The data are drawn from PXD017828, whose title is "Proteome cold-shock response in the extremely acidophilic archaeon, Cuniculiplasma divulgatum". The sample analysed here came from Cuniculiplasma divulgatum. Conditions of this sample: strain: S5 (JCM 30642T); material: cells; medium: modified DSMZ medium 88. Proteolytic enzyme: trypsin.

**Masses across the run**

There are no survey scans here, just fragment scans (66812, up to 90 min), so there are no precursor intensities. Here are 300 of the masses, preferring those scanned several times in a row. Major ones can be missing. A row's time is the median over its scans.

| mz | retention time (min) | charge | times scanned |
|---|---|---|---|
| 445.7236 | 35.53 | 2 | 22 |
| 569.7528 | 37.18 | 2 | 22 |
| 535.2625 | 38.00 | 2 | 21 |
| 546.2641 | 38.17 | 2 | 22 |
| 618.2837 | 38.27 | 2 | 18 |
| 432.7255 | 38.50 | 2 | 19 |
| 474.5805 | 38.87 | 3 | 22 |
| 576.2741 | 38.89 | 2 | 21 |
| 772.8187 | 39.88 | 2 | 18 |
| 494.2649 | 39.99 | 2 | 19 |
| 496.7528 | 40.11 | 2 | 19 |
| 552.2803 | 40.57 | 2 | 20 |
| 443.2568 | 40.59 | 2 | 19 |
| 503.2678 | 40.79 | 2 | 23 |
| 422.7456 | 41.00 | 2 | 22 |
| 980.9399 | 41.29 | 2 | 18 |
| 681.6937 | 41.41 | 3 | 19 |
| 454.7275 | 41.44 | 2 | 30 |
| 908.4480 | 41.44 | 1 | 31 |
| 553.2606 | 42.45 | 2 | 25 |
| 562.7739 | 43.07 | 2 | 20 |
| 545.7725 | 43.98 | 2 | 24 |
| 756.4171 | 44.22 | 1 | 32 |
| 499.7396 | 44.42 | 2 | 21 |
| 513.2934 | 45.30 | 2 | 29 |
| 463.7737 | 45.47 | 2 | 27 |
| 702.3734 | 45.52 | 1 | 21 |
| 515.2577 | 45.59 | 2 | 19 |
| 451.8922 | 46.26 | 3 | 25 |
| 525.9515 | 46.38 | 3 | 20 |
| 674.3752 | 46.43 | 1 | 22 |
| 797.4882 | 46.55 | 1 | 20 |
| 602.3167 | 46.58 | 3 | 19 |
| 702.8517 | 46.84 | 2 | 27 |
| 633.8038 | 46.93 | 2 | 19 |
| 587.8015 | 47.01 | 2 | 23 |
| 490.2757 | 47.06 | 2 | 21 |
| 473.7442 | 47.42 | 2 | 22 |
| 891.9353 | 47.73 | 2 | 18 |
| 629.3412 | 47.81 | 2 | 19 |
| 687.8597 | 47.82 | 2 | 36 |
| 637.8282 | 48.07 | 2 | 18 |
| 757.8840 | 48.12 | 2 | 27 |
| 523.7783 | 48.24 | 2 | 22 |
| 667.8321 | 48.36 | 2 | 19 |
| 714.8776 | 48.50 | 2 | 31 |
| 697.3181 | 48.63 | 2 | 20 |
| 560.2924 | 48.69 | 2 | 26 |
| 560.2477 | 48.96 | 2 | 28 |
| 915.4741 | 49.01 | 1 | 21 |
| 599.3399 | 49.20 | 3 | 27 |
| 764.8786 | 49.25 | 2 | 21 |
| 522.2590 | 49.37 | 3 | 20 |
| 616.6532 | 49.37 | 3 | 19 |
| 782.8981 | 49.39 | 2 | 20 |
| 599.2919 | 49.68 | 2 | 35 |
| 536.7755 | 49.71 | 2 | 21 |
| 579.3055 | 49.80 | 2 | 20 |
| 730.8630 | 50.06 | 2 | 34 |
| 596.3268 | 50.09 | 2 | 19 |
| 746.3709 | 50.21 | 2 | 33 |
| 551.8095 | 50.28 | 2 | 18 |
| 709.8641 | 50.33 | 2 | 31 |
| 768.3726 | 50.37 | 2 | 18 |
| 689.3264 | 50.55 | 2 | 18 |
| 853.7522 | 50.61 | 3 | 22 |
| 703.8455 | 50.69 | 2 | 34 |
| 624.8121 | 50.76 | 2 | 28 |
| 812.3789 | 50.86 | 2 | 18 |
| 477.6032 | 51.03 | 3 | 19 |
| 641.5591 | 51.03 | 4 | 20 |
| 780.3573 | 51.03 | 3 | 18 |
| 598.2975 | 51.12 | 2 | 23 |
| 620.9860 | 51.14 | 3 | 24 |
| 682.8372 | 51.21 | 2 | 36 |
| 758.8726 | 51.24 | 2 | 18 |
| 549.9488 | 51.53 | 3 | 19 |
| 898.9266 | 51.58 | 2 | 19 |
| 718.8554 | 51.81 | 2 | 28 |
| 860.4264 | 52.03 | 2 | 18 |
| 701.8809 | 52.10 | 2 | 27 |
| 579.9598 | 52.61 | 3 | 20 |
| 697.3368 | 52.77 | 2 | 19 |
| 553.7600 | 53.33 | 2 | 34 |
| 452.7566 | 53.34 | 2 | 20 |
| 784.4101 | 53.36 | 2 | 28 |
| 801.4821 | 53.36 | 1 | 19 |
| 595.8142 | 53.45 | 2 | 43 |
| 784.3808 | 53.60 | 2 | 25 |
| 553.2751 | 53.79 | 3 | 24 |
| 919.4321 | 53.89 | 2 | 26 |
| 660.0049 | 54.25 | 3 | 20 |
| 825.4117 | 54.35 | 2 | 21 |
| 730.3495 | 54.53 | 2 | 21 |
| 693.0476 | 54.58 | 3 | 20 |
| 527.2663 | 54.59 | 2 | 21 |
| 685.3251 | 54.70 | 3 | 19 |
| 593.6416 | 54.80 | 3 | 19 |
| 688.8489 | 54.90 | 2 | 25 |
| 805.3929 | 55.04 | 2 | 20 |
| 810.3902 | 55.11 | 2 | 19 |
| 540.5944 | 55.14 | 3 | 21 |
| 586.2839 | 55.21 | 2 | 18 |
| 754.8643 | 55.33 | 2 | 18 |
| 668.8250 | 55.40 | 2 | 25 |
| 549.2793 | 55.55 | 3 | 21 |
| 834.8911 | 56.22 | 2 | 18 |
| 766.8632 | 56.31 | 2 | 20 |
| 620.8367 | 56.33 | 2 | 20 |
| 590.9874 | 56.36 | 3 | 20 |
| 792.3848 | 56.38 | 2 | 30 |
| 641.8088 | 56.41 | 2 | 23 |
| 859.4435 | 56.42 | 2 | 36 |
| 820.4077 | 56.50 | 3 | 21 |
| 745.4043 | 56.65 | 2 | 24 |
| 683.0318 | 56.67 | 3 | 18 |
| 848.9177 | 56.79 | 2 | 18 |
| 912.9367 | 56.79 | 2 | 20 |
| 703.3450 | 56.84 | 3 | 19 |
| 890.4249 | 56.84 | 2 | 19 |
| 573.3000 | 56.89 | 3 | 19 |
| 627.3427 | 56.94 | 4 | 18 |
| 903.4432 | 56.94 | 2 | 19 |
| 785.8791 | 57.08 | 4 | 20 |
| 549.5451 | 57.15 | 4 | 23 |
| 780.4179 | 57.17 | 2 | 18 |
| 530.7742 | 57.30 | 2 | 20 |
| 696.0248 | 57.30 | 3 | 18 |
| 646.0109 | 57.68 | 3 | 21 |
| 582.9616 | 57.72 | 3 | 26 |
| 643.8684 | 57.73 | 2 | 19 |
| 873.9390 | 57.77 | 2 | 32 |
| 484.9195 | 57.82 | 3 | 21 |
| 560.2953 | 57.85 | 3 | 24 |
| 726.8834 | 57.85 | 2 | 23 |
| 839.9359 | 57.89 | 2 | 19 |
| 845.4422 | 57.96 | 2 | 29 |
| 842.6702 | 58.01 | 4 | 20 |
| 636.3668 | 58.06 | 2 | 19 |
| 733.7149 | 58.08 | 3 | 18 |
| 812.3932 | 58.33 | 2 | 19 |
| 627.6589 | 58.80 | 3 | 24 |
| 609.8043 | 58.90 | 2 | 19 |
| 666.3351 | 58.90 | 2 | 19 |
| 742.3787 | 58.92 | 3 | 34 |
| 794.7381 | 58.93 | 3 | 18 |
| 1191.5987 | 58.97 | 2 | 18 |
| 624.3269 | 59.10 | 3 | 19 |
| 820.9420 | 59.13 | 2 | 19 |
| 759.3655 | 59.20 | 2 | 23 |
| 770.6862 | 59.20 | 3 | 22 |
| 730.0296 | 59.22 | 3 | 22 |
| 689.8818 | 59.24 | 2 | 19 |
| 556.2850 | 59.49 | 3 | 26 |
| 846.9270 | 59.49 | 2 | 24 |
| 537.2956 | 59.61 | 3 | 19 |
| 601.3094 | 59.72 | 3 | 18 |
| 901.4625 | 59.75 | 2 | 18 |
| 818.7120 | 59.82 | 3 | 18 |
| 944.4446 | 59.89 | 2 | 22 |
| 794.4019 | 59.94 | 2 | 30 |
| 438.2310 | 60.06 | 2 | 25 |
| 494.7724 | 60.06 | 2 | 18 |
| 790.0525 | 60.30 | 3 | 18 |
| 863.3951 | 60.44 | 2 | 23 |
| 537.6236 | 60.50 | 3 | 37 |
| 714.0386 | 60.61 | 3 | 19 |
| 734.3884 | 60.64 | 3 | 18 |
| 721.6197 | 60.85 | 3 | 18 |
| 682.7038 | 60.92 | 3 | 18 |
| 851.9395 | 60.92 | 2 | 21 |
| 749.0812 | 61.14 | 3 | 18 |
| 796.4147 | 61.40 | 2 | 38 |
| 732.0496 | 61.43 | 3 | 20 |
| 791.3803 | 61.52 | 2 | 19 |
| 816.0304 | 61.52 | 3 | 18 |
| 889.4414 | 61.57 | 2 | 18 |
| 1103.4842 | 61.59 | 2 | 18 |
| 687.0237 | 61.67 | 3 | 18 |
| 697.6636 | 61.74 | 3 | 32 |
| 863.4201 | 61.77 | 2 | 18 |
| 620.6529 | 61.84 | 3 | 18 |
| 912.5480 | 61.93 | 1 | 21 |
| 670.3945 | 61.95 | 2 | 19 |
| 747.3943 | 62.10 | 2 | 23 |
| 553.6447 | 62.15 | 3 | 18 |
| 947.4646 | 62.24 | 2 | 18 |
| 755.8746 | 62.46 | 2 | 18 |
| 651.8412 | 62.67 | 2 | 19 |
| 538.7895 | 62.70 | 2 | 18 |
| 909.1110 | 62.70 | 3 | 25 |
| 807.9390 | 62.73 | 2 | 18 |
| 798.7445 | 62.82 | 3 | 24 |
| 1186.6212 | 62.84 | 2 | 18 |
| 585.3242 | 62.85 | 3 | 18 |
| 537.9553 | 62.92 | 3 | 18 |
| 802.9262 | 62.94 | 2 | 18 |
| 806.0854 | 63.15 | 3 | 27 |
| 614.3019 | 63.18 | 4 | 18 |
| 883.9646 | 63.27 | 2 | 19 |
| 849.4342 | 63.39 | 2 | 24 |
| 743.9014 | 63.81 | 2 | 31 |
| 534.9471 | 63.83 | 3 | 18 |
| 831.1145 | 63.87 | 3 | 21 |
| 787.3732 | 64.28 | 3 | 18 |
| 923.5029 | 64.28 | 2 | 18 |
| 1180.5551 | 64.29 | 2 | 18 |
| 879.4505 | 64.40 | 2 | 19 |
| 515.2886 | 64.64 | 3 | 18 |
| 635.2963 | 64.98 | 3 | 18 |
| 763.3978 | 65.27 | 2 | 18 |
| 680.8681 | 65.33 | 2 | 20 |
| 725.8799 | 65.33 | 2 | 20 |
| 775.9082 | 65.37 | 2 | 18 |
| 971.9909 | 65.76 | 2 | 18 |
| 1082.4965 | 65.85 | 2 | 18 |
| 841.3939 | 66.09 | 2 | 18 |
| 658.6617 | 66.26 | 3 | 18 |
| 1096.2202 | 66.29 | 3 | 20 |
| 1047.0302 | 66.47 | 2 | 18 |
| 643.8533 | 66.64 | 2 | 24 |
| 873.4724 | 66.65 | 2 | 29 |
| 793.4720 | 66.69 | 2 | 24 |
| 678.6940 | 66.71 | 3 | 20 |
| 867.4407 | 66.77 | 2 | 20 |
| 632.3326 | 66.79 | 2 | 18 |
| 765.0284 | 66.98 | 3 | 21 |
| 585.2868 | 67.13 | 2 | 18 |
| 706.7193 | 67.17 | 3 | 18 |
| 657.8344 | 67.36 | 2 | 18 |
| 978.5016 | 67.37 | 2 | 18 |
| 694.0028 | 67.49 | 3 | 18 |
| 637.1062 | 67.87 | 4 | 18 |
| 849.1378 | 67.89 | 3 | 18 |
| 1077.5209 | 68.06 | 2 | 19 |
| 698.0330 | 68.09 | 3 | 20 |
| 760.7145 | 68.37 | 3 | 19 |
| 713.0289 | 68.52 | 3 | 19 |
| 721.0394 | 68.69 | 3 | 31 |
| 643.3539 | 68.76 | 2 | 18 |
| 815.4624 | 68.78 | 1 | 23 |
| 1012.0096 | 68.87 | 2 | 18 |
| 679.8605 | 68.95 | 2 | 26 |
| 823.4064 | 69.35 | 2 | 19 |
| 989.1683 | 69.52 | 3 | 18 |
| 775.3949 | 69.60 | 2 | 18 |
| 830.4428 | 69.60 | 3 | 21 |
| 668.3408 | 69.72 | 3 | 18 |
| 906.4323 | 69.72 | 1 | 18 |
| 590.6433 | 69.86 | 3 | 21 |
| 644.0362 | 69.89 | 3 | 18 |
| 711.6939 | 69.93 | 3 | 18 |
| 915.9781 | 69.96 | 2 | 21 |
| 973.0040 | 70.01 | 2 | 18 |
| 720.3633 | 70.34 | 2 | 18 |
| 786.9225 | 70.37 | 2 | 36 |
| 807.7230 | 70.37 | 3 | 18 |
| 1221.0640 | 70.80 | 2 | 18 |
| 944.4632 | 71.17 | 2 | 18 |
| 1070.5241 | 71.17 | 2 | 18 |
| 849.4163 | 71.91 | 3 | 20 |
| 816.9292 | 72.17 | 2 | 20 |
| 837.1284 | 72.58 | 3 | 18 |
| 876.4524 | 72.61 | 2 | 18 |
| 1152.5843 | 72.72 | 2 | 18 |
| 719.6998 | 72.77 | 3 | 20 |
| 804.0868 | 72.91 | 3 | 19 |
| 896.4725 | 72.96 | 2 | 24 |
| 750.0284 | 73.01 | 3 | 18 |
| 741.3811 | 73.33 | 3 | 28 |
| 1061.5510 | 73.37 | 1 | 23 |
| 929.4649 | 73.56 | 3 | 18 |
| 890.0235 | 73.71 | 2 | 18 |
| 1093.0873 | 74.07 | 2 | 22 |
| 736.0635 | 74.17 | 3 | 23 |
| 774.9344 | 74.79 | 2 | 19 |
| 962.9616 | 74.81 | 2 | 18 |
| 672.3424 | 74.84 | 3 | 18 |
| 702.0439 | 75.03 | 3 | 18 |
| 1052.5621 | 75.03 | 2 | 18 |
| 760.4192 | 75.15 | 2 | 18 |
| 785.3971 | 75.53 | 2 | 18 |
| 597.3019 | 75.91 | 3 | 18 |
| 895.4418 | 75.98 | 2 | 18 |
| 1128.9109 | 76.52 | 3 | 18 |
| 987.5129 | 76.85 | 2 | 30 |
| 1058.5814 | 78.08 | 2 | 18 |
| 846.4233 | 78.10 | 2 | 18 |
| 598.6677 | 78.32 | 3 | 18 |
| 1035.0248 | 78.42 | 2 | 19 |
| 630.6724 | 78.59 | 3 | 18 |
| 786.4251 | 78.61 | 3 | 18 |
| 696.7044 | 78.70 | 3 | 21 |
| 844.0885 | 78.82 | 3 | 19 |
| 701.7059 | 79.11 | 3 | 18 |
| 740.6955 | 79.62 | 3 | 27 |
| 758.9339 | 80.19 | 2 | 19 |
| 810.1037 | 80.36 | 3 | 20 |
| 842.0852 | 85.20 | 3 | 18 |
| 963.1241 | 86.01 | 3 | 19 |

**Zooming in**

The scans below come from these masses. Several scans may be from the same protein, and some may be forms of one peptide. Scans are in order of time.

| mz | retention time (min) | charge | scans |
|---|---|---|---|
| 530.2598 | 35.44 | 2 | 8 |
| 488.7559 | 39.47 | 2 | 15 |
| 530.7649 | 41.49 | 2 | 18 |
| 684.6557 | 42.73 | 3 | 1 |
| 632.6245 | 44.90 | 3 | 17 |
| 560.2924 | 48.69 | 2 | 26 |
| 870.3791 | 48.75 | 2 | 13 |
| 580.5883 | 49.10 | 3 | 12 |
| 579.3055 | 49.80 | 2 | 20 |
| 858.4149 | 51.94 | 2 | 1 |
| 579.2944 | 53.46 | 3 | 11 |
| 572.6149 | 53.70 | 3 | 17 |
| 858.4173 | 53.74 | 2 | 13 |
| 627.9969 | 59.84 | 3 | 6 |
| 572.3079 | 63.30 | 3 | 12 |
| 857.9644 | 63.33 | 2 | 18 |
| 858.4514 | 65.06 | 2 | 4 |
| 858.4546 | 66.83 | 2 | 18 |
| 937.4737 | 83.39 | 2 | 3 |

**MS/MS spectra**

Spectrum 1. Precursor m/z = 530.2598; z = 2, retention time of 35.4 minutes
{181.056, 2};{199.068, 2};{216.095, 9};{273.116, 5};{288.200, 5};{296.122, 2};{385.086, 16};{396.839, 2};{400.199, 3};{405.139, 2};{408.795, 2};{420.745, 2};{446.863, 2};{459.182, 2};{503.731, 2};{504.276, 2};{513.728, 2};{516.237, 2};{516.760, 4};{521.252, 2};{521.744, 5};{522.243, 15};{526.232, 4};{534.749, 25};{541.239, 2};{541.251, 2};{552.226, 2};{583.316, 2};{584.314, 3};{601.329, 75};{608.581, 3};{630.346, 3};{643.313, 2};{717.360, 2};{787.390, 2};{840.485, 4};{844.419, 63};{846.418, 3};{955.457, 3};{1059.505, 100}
Identified fragments: 288.200 [y2 +LR], 504.276 [y4 +SE], 601.329 [y5 +P], 787.390 [y7 +AD], 844.419 [y8 +G], 216.095 [b2 +SQ], 273.116 [b3 +G], 459.182 [b5 +AD], 583.316 [y5-H2O], 584.314 [y5-NH3], 955.457 [y9-NH3], 199.068 [b2-NH3], 521.252 [prec-H2O^2], 521.744 [prec-NH3^2], 1059.505 [prec]
Suggested sequence: SQGADPSELR
Reliability: high
Source protein: Coiled-coil protein (CPM_1905, A0A1N5WSC8)

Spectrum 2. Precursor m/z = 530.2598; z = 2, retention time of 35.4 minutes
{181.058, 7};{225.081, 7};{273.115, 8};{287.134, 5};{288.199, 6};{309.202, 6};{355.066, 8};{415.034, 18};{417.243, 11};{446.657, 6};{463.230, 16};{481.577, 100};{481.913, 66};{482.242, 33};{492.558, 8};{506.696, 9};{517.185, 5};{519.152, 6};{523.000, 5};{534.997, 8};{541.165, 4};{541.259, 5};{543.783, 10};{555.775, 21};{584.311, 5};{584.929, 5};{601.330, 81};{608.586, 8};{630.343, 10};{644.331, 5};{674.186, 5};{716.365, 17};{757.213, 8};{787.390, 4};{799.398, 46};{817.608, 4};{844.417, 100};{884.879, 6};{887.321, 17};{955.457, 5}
The same precursor as scan 1 and at about the same time. Recurring here: that scan's b3, y2, y5, y7 and y8.
Identified fragments: 288.199 [y2 +LR], 417.243 [y3 +E], 601.330 [y5 +PS], 716.365 [y6 +D], 787.390 [y7 +A], 844.417 [y8 +G], 273.115 [b3 +SQG], 584.311 [y5-NH3], 955.457 [y9-NH3]
Suggested sequence: SQGADPSELR
Reliability: high
Source protein: Coiled-coil protein (CPM_1905, A0A1N5WSC8)

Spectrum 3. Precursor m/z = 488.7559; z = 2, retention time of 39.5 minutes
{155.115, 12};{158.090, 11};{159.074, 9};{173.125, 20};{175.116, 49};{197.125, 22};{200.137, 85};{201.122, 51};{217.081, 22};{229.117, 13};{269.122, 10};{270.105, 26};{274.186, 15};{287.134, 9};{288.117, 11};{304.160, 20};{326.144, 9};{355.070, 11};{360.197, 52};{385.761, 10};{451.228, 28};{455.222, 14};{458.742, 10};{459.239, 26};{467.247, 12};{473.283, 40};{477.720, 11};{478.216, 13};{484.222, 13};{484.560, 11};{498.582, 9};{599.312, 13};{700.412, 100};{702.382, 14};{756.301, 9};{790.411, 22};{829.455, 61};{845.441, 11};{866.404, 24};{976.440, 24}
Identified fragments: no ion series assigned
Suggested sequence: unidentified

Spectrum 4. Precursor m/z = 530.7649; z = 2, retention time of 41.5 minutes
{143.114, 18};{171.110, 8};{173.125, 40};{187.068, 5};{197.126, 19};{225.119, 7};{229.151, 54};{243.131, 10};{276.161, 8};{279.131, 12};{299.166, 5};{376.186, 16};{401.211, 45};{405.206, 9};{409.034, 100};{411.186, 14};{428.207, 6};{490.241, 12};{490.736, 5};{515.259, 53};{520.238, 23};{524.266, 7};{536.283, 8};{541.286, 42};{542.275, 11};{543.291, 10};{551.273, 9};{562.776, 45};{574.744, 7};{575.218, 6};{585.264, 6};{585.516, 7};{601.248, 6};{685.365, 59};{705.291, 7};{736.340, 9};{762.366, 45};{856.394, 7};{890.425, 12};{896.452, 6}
Identified fragments: 276.161 [y2 +TR], 405.206 [y3 +E], 520.238 [y4 +D], 762.366 [y6 +EL], 890.425 [y7 +Q], 171.110 [b2 +GL], 299.166 [b3 +Q], 428.207 [b4 +E], 541.286 [b5 +L], 411.186 [b4-NH3], 524.266 [b5-NH3], 143.114 [a2]
Suggested sequence: GLQELDETR
Reliability: high
Source protein: Coiled-coil protein (CPM_1905, A0A1N5WSC8)

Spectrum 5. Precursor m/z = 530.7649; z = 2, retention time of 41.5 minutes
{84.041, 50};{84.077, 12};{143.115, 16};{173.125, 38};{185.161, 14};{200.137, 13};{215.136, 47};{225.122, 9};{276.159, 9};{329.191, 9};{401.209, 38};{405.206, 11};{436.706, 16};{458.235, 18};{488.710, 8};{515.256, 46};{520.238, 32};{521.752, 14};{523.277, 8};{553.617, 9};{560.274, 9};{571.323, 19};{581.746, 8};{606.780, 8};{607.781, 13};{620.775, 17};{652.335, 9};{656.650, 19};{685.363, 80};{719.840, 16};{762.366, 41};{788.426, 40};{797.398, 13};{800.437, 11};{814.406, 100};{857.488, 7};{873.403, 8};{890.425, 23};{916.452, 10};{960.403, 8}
Same precursor as scan 4 and at about the same time. The peaks in common include scan 4's y3, y4, y6 and y7.
Identified fragments: 405.206 [y3 +ETR], 520.238 [y4 +D], 762.366 [y6 +EL], 890.425 [y7 +Q], 873.403 [y7-NH3], 436.706 [y7-H2O^2], 521.752 [prec-H2O^2]
Suggested sequence: GLQELDETR
Reliability: high
Source protein: Coiled-coil protein (CPM_1905, A0A1N5WSC8)

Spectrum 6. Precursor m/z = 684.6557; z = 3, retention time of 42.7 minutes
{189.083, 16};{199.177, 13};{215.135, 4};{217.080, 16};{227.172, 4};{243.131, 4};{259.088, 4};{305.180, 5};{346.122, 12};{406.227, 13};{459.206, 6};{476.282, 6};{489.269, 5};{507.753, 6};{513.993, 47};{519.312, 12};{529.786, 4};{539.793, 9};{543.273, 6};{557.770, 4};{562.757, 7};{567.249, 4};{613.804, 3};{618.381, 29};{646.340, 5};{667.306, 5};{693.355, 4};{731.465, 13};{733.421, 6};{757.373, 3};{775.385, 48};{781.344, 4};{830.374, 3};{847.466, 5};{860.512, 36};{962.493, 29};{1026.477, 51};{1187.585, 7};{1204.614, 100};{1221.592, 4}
Identified fragments: 667.306 [y5], 830.374 [y6 +Y], 507.753 [b8^2], 543.273 [b9^2 +A], 1026.477 [prec^2]
Suggested sequence: RRDELSQEAHYYAEER
Reliability: fairly high
Source protein: Coiled-coil protein (CPM_1905, A0A1N5WSC8)

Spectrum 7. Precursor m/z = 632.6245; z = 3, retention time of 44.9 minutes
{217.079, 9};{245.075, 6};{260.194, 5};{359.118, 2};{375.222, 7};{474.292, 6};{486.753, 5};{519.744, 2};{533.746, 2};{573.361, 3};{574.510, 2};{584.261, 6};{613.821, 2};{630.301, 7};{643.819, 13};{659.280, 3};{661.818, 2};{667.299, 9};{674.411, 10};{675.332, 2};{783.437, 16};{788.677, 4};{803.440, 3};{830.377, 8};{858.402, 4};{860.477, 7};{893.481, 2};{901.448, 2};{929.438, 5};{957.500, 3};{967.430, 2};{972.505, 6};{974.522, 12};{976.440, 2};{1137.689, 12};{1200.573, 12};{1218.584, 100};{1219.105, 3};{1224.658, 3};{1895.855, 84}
Identified fragments: 667.299 [y5], 830.377 [y6 +Y], 967.430 [y7 +H], 519.744 [y8^2 +A], 584.261 [y9^2 +E], 858.402 [b7], 929.438 [b8 +A], 533.746 [b9^2 +H], 901.448 [a8], 1895.855 [prec]
Suggested sequence: RDELSQEAHYYAEER
Reliability: fairly high
Source protein: Coiled-coil protein (CPM_1905, A0A1N5WSC8)

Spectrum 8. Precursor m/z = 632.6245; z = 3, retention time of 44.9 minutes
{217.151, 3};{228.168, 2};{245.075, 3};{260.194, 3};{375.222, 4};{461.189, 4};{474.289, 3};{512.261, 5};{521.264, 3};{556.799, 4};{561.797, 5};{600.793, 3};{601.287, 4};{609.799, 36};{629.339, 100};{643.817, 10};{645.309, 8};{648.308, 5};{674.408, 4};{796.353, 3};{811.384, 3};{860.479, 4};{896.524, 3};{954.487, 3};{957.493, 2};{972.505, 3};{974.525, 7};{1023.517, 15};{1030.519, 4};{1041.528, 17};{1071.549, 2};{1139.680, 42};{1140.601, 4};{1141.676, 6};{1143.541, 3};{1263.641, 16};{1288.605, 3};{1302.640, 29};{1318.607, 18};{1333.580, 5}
Identified fragments: 601.287 [b5]
Suggested sequence: RDELSQEAHYYAEER
Reliability: low
Source protein: Coiled-coil protein (CPM_1905, A0A1N5WSC8), if the peptide is right

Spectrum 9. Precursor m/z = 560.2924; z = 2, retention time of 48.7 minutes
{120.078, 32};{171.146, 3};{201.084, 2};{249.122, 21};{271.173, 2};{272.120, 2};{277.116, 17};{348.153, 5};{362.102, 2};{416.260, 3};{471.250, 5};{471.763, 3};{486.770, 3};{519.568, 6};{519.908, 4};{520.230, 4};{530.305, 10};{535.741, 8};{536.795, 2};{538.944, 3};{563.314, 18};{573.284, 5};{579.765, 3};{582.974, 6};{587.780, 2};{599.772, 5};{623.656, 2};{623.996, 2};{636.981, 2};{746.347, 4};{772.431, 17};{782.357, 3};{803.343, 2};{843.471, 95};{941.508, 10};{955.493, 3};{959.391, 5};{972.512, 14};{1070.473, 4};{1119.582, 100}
Identified fragments: 416.260 [y3 +QIR], 530.305 [y4 +N], 772.431 [y6 +EL], 843.471 [y7 +A], 972.512 [y8 +E], 277.116 [b2 +FE], 348.153 [b3 +A], 271.173 [y2-NH3], 955.493 [y8-NH3], 249.122 [a2], 1119.582 [prec], 120.078 [immonium F]
Suggested sequence: FEAELNQIR
Reliability: high
Source protein: DNA-directed RNA polymerase subunit Rpo10 (rpo10, A0A1N5VST0)

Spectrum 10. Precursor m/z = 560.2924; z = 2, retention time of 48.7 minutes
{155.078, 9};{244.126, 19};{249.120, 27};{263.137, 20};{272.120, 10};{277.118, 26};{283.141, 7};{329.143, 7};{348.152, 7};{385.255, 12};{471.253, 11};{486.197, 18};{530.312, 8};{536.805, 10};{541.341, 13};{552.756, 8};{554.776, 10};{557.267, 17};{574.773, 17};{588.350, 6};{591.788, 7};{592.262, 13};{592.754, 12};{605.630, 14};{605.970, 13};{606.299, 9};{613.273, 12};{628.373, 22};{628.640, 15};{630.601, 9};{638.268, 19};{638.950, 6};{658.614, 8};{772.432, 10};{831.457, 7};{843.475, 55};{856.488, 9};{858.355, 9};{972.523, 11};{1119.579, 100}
The same precursor as scan 9 and at about the same time. Recurring here: scan 9's b2, b3, y4, y6, y7 and y8.
Identified fragments: 530.312 [y4], 772.432 [y6 +EL], 843.475 [y7 +A], 972.523 [y8 +E], 277.118 [b2 +FE], 348.152 [b3 +A], 249.120 [a2], 1119.579 [prec]
Suggested sequence: FEAELNQIR
Reliability: high
Source protein: DNA-directed RNA polymerase subunit Rpo10 (rpo10, A0A1N5VST0)

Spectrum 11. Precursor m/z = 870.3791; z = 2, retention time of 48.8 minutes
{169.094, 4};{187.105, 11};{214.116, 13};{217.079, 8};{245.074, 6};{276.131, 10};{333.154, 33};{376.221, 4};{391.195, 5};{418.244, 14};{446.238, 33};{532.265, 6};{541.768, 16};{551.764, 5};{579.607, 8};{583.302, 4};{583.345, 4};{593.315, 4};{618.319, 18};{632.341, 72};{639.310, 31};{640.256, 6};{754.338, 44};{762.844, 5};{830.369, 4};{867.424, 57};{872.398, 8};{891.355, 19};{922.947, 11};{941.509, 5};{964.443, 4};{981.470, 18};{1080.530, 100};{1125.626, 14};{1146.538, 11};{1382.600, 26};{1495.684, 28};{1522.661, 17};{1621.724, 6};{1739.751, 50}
Identified fragments: 830.369 [y6], 1382.600 [y11], 1495.684 [y12 +L], 245.074 [b2 +DE], 217.079 [a2], 1739.751 [prec]
Suggested sequence: DELSQEAHYYAEER
Reliability: low
Source protein: Coiled-coil protein (CPM_1905, A0A1N5WSC8), if the peptide is right

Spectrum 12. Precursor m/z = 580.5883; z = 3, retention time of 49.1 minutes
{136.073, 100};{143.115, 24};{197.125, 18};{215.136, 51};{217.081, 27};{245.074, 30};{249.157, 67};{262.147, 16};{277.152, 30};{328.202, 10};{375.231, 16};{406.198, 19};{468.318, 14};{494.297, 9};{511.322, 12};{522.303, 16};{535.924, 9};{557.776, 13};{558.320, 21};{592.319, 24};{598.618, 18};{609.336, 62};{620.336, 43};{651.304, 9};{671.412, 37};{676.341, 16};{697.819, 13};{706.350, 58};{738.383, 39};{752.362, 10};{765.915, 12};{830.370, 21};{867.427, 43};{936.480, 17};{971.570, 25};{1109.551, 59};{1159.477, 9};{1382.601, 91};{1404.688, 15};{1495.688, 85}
Identified fragments: 830.370 [y6], 1382.601 [y11], 1495.688 [y12 +L], 245.074 [b2 +DE], 217.081 [a2], 136.073 [immonium Y]
Suggested sequence: DELSQEAHYYAEER
Reliability: low
Source protein: Coiled-coil protein (CPM_1905, A0A1N5WSC8), if the peptide is right

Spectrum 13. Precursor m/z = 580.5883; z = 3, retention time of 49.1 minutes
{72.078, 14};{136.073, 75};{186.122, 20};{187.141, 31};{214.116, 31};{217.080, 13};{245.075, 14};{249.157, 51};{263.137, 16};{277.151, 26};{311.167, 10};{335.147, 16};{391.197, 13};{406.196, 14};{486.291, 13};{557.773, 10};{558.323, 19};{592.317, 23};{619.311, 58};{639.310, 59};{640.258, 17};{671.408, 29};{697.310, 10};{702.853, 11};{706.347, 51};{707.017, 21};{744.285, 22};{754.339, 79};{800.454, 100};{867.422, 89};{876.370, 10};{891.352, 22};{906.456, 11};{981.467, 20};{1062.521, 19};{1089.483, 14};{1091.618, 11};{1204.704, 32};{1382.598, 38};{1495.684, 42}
Identified fragments: 1382.598 [y11], 1495.684 [y12 +L], 245.075 [b2 +DE], 217.080 [a2], 136.073 [immonium Y]
Suggested sequence: DELSQEAHYYAEER
Reliability: low
Source protein: Coiled-coil protein (CPM_1905, A0A1N5WSC8), if the peptide is right

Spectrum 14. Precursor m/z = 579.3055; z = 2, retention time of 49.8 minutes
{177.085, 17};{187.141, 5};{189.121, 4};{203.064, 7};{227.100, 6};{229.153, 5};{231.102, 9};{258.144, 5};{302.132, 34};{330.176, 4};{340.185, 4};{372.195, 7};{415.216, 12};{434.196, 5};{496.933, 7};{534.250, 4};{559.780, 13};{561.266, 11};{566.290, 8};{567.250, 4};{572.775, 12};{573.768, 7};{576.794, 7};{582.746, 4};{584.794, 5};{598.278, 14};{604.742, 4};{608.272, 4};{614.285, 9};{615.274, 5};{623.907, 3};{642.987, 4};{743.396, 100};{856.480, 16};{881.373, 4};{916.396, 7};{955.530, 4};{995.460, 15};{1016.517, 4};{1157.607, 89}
Identified fragments: 743.396 [y6], 372.195 [y6^2], 856.480 [y7 +L], 955.530 [y8 +V], 203.064 [b2 +SD], 302.132 [b3 +V], 415.216 [b4 +L], 258.144 [y2-NH3], 340.185 [LPE internal]
Suggested sequence: SDVLPELEQK
Reliability: fairly high
Source protein: Coiled-coil protein (CPM_1905, A0A1N5WSC8)

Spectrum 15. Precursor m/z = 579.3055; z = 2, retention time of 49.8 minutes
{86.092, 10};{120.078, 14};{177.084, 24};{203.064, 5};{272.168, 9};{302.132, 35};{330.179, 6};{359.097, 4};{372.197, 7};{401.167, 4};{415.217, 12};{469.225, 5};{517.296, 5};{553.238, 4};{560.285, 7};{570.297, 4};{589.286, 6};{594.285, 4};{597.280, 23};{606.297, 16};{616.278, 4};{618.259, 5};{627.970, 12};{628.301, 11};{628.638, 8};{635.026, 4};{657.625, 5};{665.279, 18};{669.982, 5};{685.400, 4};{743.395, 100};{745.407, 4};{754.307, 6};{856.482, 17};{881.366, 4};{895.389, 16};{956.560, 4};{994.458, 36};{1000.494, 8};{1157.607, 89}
Same precursor as scan 14 and at about the same time. The peaks in common include scan 14's b2, b3, b4, y6, y6^2 and y7.
Identified fragments: 517.296 [y4], 743.395 [y6 +PE], 372.197 [y6^2], 856.482 [y7 +L], 203.064 [b2 +SD], 302.132 [b3 +V], 415.217 [b4 +L], 994.458 [b9-NH3], 570.297 [prec-H2O^2], 469.225 [PELE internal]
Suggested sequence: SDVLPELEQK
Reliability: fairly high
Source protein: Coiled-coil protein (CPM_1905, A0A1N5WSC8)

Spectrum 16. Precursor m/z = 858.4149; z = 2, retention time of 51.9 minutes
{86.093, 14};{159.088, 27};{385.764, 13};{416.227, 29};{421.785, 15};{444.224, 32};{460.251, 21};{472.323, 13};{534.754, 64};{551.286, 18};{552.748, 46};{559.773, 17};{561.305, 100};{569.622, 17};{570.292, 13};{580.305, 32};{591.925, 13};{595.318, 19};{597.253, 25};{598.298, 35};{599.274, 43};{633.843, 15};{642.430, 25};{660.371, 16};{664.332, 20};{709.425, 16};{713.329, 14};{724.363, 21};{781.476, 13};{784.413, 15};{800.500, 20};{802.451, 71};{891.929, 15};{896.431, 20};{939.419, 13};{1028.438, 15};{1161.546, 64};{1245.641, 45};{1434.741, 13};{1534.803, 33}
Identified fragments: 664.332 [y6], 559.773 [y10^2], 598.298 [b5], 939.419 [b8 +PDE]
Suggested sequence: NREPTPDEISAIMDK
Reliability: low
Source protein: DNA-directed RNA polymerase subunit Rpo10 (rpo10, A0A1N5VST0), if the peptide is right

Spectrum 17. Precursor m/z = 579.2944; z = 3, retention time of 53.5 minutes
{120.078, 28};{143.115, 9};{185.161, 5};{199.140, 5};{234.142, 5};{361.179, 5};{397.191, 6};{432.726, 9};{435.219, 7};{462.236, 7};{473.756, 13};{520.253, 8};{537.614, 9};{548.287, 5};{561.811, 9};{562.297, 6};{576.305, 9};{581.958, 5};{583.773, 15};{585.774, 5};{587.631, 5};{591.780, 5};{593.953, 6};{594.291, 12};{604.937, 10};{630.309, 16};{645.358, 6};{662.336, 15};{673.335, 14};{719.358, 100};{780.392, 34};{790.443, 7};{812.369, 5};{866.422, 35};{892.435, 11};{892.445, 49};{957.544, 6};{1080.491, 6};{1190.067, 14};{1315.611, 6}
Identified fragments: no ion series assigned
Suggested sequence: no reliable match

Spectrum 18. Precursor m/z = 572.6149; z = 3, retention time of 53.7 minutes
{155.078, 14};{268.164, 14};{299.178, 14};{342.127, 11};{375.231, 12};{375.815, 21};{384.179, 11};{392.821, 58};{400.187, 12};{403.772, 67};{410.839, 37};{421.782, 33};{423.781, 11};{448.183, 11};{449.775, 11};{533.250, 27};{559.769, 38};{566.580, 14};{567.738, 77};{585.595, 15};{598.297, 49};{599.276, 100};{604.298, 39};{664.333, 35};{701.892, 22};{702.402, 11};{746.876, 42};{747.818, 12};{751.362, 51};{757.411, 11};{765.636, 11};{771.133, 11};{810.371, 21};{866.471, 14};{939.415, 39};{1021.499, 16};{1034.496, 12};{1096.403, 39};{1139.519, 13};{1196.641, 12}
Identified fragments: 664.333 [y6], 1021.499 [y9 +DEI], 559.769 [y10^2 +P], 400.187 [b3 +NRE], 598.297 [b5 +PT], 810.371 [b7 +PD], 939.415 [b8 +E], 1139.519 [b10 +IS], 1034.496 [b9-H2O], 342.127 [PDE internal]
Suggested sequence: NREPTPDEISAIMDK
Reliability: high
Source protein: DNA-directed RNA polymerase subunit Rpo10 (rpo10, A0A1N5VST0)

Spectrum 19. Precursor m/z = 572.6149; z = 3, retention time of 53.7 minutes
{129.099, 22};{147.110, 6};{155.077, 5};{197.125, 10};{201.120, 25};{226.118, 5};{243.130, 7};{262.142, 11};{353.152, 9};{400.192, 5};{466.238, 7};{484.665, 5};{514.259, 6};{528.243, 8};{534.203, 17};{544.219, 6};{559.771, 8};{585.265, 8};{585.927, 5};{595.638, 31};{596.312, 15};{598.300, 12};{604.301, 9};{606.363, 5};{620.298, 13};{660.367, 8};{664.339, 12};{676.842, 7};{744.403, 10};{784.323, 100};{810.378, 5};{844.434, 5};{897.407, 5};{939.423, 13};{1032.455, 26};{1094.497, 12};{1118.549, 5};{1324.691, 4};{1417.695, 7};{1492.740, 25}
Same precursor as scan 18 and at about the same time. Shared peaks include scan 18's b5, b7, b8 and y6.
Identified fragments: 262.142 [y2 +DK], 664.339 [y6], 1118.549 [y10], 598.300 [b5], 810.378 [b7 +PD], 939.423 [b8 +E]
Suggested sequence: NREPTPDEISAIMDK
Reliability: fairly high
Source protein: DNA-directed RNA polymerase subunit Rpo10 (rpo10, A0A1N5VST0)

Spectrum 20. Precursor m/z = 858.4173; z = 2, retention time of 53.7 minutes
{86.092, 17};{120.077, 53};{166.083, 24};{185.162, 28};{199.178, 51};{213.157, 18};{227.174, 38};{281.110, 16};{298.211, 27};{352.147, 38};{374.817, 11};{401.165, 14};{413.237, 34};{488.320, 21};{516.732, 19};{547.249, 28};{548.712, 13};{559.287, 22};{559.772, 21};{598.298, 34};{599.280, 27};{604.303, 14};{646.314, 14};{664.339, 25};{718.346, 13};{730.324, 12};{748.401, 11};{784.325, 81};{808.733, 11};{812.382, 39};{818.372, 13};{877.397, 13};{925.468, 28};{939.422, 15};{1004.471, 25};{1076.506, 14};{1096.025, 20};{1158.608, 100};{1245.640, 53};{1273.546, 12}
Same neutral mass as scan 18, at another charge and at about the same time. The peaks in common include that scan's b5, b8, y6 and y10^2.
Identified fragments: 664.339 [y6], 559.772 [y10^2], 598.298 [b5], 939.422 [b8 +PDE], 559.287 [y5-H2O], 646.314 [y6-H2O], 1004.471 [y9-NH3]
Suggested sequence: NREPTPDEISAIMDK
Reliability: low
Source protein: DNA-directed RNA polymerase subunit Rpo10 (rpo10, A0A1N5VST0), if the peptide is right

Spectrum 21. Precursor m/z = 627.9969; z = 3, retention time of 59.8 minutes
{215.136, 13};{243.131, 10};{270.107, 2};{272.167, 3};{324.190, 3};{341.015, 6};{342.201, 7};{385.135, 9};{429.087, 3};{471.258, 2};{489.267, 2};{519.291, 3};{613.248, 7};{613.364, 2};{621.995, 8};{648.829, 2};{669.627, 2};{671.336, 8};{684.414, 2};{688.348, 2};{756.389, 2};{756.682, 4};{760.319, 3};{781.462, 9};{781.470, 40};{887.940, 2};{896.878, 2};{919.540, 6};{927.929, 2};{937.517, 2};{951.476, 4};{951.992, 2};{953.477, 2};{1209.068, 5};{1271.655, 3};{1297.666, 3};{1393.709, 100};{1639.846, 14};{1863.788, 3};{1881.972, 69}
Identified fragments: no ion series assigned
Suggested sequence: no confident match

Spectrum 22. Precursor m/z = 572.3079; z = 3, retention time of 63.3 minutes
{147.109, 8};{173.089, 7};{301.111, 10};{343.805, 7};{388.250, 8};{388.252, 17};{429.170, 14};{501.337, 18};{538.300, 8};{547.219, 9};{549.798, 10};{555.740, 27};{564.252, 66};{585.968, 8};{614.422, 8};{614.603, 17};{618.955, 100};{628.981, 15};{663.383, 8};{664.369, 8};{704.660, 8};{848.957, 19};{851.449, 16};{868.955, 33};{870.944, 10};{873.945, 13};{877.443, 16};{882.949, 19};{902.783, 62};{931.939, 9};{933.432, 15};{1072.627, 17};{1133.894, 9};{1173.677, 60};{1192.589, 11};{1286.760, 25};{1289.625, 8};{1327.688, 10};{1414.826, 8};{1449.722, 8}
Identified fragments: 388.252 [y3 +LQK], 501.337 [y4 +I], 614.422 [y5 +L], 1072.627 [y9], 1173.677 [y10 +T], 1286.760 [y11 +L], 1414.826 [y12 +Q], 301.111 [b3 +NGE], 429.170 [b4 +Q], 1327.688 [b12]
Suggested sequence: NGEQLTTEDLLILQK
Reliability: fairly high
Source protein: Coiled-coil protein (CPM_1905, A0A1N5WSC8)

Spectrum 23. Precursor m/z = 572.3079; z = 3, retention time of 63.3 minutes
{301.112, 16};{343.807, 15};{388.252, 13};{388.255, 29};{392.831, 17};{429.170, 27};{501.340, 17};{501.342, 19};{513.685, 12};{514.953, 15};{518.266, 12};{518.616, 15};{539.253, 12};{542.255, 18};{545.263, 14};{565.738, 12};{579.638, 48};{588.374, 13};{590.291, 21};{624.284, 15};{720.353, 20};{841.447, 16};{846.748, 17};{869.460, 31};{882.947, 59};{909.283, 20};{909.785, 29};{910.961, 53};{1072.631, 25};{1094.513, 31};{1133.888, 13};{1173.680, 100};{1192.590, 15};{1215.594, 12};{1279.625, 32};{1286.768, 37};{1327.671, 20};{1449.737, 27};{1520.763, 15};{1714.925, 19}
The same precursor as scan 22 and at about the same time. The peaks in common include scan 22's b3, b4, b12, y3, y4, y9, y10 and y11.
Identified fragments: 388.255 [y3 +LQK], 501.340 [y4 +I], 1072.631 [y9], 1173.680 [y10 +T], 1286.768 [y11 +L], 301.112 [b3 +NGE], 429.170 [b4 +Q], 542.255 [b5 +L], 1327.671 [b12], 1714.925 [prec]
Suggested sequence: NGEQLTTEDLLILQK
Reliability: fairly high
Source protein: Coiled-coil protein (CPM_1905, A0A1N5WSC8)

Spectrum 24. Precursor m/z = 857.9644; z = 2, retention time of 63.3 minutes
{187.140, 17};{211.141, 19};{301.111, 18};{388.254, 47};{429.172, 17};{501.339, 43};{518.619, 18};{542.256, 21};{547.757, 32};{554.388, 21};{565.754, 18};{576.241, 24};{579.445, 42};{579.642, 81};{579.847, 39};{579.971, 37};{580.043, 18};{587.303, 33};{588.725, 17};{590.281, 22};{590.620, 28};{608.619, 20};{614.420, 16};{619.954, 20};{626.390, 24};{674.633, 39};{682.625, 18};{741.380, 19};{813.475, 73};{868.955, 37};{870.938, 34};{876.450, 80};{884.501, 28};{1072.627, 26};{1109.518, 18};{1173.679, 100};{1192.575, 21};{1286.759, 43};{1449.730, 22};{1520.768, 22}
Same neutral mass as scan 22, at another charge and at about the same time. Recurring here: that scan's b3, b4, y3, y4, y5, y9, y10 and y11.
Identified fragments: 388.254 [y3 +LQK], 501.339 [y4 +I], 614.420 [y5 +L], 1072.627 [y9], 1173.679 [y10 +T], 1286.759 [y11 +L], 301.111 [b3 +NGE], 429.172 [b4 +Q], 542.256 [b5 +L]
Suggested sequence: NGEQLTTEDLLILQK
Reliability: high
Source protein: Coiled-coil protein (CPM_1905, A0A1N5WSC8)

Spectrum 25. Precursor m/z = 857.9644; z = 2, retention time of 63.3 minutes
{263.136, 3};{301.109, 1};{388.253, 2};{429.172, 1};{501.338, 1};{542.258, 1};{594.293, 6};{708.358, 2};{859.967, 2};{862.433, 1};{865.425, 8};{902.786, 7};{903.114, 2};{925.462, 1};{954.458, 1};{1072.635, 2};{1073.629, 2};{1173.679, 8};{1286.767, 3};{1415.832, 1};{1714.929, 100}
Same precursor as scan 24 and at about the same time. Recurring here: scan 24's b3, b4, b5, y3, y4, y9, y10 and y11.
Identified fragments: 388.253 [y3 +LQK], 501.338 [y4 +I], 1072.635 [y9], 1173.679 [y10 +T], 1286.767 [y11 +L], 301.109 [b3 +NGE], 429.172 [b4 +Q], 542.258 [b5 +L], 1714.929 [prec]
Suggested sequence: NGEQLTTEDLLILQK
Reliability: fairly high
Source protein: Coiled-coil protein (CPM_1905, A0A1N5WSC8)

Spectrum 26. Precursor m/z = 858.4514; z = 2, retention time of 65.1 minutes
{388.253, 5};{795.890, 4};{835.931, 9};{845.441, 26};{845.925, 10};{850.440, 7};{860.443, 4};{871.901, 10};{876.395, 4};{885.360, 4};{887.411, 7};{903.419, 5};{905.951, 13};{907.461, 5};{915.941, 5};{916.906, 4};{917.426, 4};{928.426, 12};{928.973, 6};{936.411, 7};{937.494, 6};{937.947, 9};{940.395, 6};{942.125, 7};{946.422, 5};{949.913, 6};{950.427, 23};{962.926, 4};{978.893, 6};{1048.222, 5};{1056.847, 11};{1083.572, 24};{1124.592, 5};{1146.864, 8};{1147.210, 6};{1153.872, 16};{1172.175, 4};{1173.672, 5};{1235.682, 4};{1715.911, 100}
Identified fragments: 388.253 [y3 +LQK], 1173.672 [y10], 1715.911 [prec]
Suggested sequence: N[Deamidated]GEQLTTEDLLILQK
Reliability: very low
Other possibilities: NGEQ[Deamidated]LTTEDLLILQK [very low]
Too few site-determining ions to place the modification firmly.
Source protein: Coiled-coil protein (CPM_1905, A0A1N5WSC8), if the peptide is right

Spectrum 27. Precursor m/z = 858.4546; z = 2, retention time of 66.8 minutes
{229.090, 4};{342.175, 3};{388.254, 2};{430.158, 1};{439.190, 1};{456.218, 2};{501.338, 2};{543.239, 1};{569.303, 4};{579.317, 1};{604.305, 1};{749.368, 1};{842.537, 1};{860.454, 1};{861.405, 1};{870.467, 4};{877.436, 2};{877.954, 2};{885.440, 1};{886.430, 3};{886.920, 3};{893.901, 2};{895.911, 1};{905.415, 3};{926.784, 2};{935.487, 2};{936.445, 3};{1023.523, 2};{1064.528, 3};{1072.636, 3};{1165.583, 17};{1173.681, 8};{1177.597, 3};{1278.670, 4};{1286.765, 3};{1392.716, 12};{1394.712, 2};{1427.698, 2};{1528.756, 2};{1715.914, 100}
Compared with scan 24, the neutral mass is about 0.98 Da heavier. The peaks in common include that scan's y3, y4, y9, y10 and y11. Shifted by that mass: that scan's b4 to 430.158, b5 to 543.239.
Identified fragments: 388.254 [y3 +LQK], 501.338 [y4 +I], 842.537 [y7 +DLL], 1072.636 [y9 +TE], 1173.681 [y10 +T], 1286.765 [y11 +L], 430.158 [b4], 543.239 [b5 +L], 1715.914 [prec]
Suggested sequence: N[Deamidated]GEQLTTEDLLILQK
Reliability: medium
Other possibilities: NGEQ[Deamidated]LTTEDLLILQK [very low]
Too few site-determining ions to place the modification firmly.
Source protein: Coiled-coil protein (CPM_1905, A0A1N5WSC8)

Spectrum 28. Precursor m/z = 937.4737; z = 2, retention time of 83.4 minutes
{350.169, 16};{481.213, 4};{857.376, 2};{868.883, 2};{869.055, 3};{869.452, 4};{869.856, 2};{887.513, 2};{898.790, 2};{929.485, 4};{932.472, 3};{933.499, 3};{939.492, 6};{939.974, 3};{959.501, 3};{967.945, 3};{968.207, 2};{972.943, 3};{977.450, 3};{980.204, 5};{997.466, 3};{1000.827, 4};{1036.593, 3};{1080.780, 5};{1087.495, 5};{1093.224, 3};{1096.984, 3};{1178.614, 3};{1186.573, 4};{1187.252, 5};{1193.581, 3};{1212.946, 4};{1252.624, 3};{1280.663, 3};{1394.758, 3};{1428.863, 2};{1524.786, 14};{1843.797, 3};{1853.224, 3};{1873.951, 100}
Identified fragments: 350.169 [y3 +PFS], 481.213 [y4 +M], 1193.581 [y10], 1036.593 [b9], 1280.663 [b11 +DE], 1524.786 [b13 +IM], 1873.951 [prec]
Suggested sequence: MVLSHIELIDEIMPFS
Reliability: fairly high
Source protein: DNA-directed RNA polymerase subunit Rpo10 (rpo10, A0A1N5VST0)

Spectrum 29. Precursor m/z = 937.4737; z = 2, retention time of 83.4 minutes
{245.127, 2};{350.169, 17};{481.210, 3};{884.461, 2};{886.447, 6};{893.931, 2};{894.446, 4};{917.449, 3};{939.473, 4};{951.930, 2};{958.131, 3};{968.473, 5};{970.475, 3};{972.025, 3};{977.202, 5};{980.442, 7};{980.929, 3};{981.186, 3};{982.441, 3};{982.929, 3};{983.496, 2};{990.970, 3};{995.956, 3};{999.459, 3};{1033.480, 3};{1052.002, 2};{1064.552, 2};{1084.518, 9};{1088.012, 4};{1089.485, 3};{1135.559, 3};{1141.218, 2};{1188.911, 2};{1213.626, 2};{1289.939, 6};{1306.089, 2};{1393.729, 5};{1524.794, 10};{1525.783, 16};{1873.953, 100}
The same precursor as scan 28 and at about the same time. Recurring here: that scan's b13, y3 and y4.
Identified fragments: 350.169 [y3 +PFS], 481.210 [y4 +M], 1064.552 [y9], 1393.729 [b12], 1524.794 [b13 +M]
Suggested sequence: MVLSHIELIDEIMPFS
Reliability: low
Source protein: DNA-directed RNA polymerase subunit Rpo10 (rpo10, A0A1N5VST0), if the peptide is right

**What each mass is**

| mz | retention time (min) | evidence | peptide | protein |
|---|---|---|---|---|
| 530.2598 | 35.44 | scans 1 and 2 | SQGADPSELR | Coiled-coil protein (A0A1N5WSC8) |
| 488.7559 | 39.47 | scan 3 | unknown | - |
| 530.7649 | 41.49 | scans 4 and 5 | GLQELDETR | Coiled-coil protein (A0A1N5WSC8) |
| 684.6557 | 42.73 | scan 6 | RRDELSQEAHYYAEER | Coiled-coil protein (A0A1N5WSC8) |
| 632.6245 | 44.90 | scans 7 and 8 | RDELSQEAHYYAEER | Coiled-coil protein (A0A1N5WSC8) |
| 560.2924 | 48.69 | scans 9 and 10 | FEAELNQIR | rpo10 |
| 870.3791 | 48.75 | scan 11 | DELSQEAHYYAEER (uncertain) | Coiled-coil protein (A0A1N5WSC8), if the peptide is right |
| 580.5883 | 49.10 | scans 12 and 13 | DELSQEAHYYAEER (uncertain) | Coiled-coil protein (A0A1N5WSC8), if the peptide is right |
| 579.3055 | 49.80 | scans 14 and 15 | SDVLPELEQK | Coiled-coil protein (A0A1N5WSC8) |
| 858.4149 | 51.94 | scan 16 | NREPTPDEISAIMDK (uncertain) | rpo10, if the peptide is right |
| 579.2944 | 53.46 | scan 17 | unknown | - |
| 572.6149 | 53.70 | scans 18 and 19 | NREPTPDEISAIMDK | rpo10 |
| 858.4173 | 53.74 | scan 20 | NREPTPDEISAIMDK (uncertain) | rpo10, if the peptide is right |
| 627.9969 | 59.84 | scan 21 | unknown | - |
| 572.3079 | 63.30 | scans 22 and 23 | NGEQLTTEDLLILQK | Coiled-coil protein (A0A1N5WSC8) |
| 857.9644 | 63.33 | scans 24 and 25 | NGEQLTTEDLLILQK | Coiled-coil protein (A0A1N5WSC8) |
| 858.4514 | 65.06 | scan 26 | N[Deamidated]GEQLTTEDLLILQK (only a guess) | Coiled-coil protein (A0A1N5WSC8), if the peptide is right |
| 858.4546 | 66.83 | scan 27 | N[Deamidated]GEQLTTEDLLILQK (site uncertain) | Coiled-coil protein (A0A1N5WSC8) |
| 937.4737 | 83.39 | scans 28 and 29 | MVLSHIELIDEIMPFS | rpo10 |

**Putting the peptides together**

- Scans 1, 2, 4, 5, 6, 7, 14, 15, 22, 23, 24, 25 and 27: 6 peptides of Coiled-coil protein (CPM_1905, A0A1N5WSC8). These scans cover residues 2-11, 25-40, 98-107, 199-207 and 277-291 of its 295 residues. Scans 8, 11, 12, 13 and 26 may belong here too.
- Scans 9, 10, 18, 19 and 28: 3 peptides of DNA-directed RNA polymerase subunit Rpo10 (rpo10, A0A1N5VST0). These scans cover residues 21-29, 32-46 and 57-72 of its 72 residues. Scans 16, 20 and 29 may belong here too.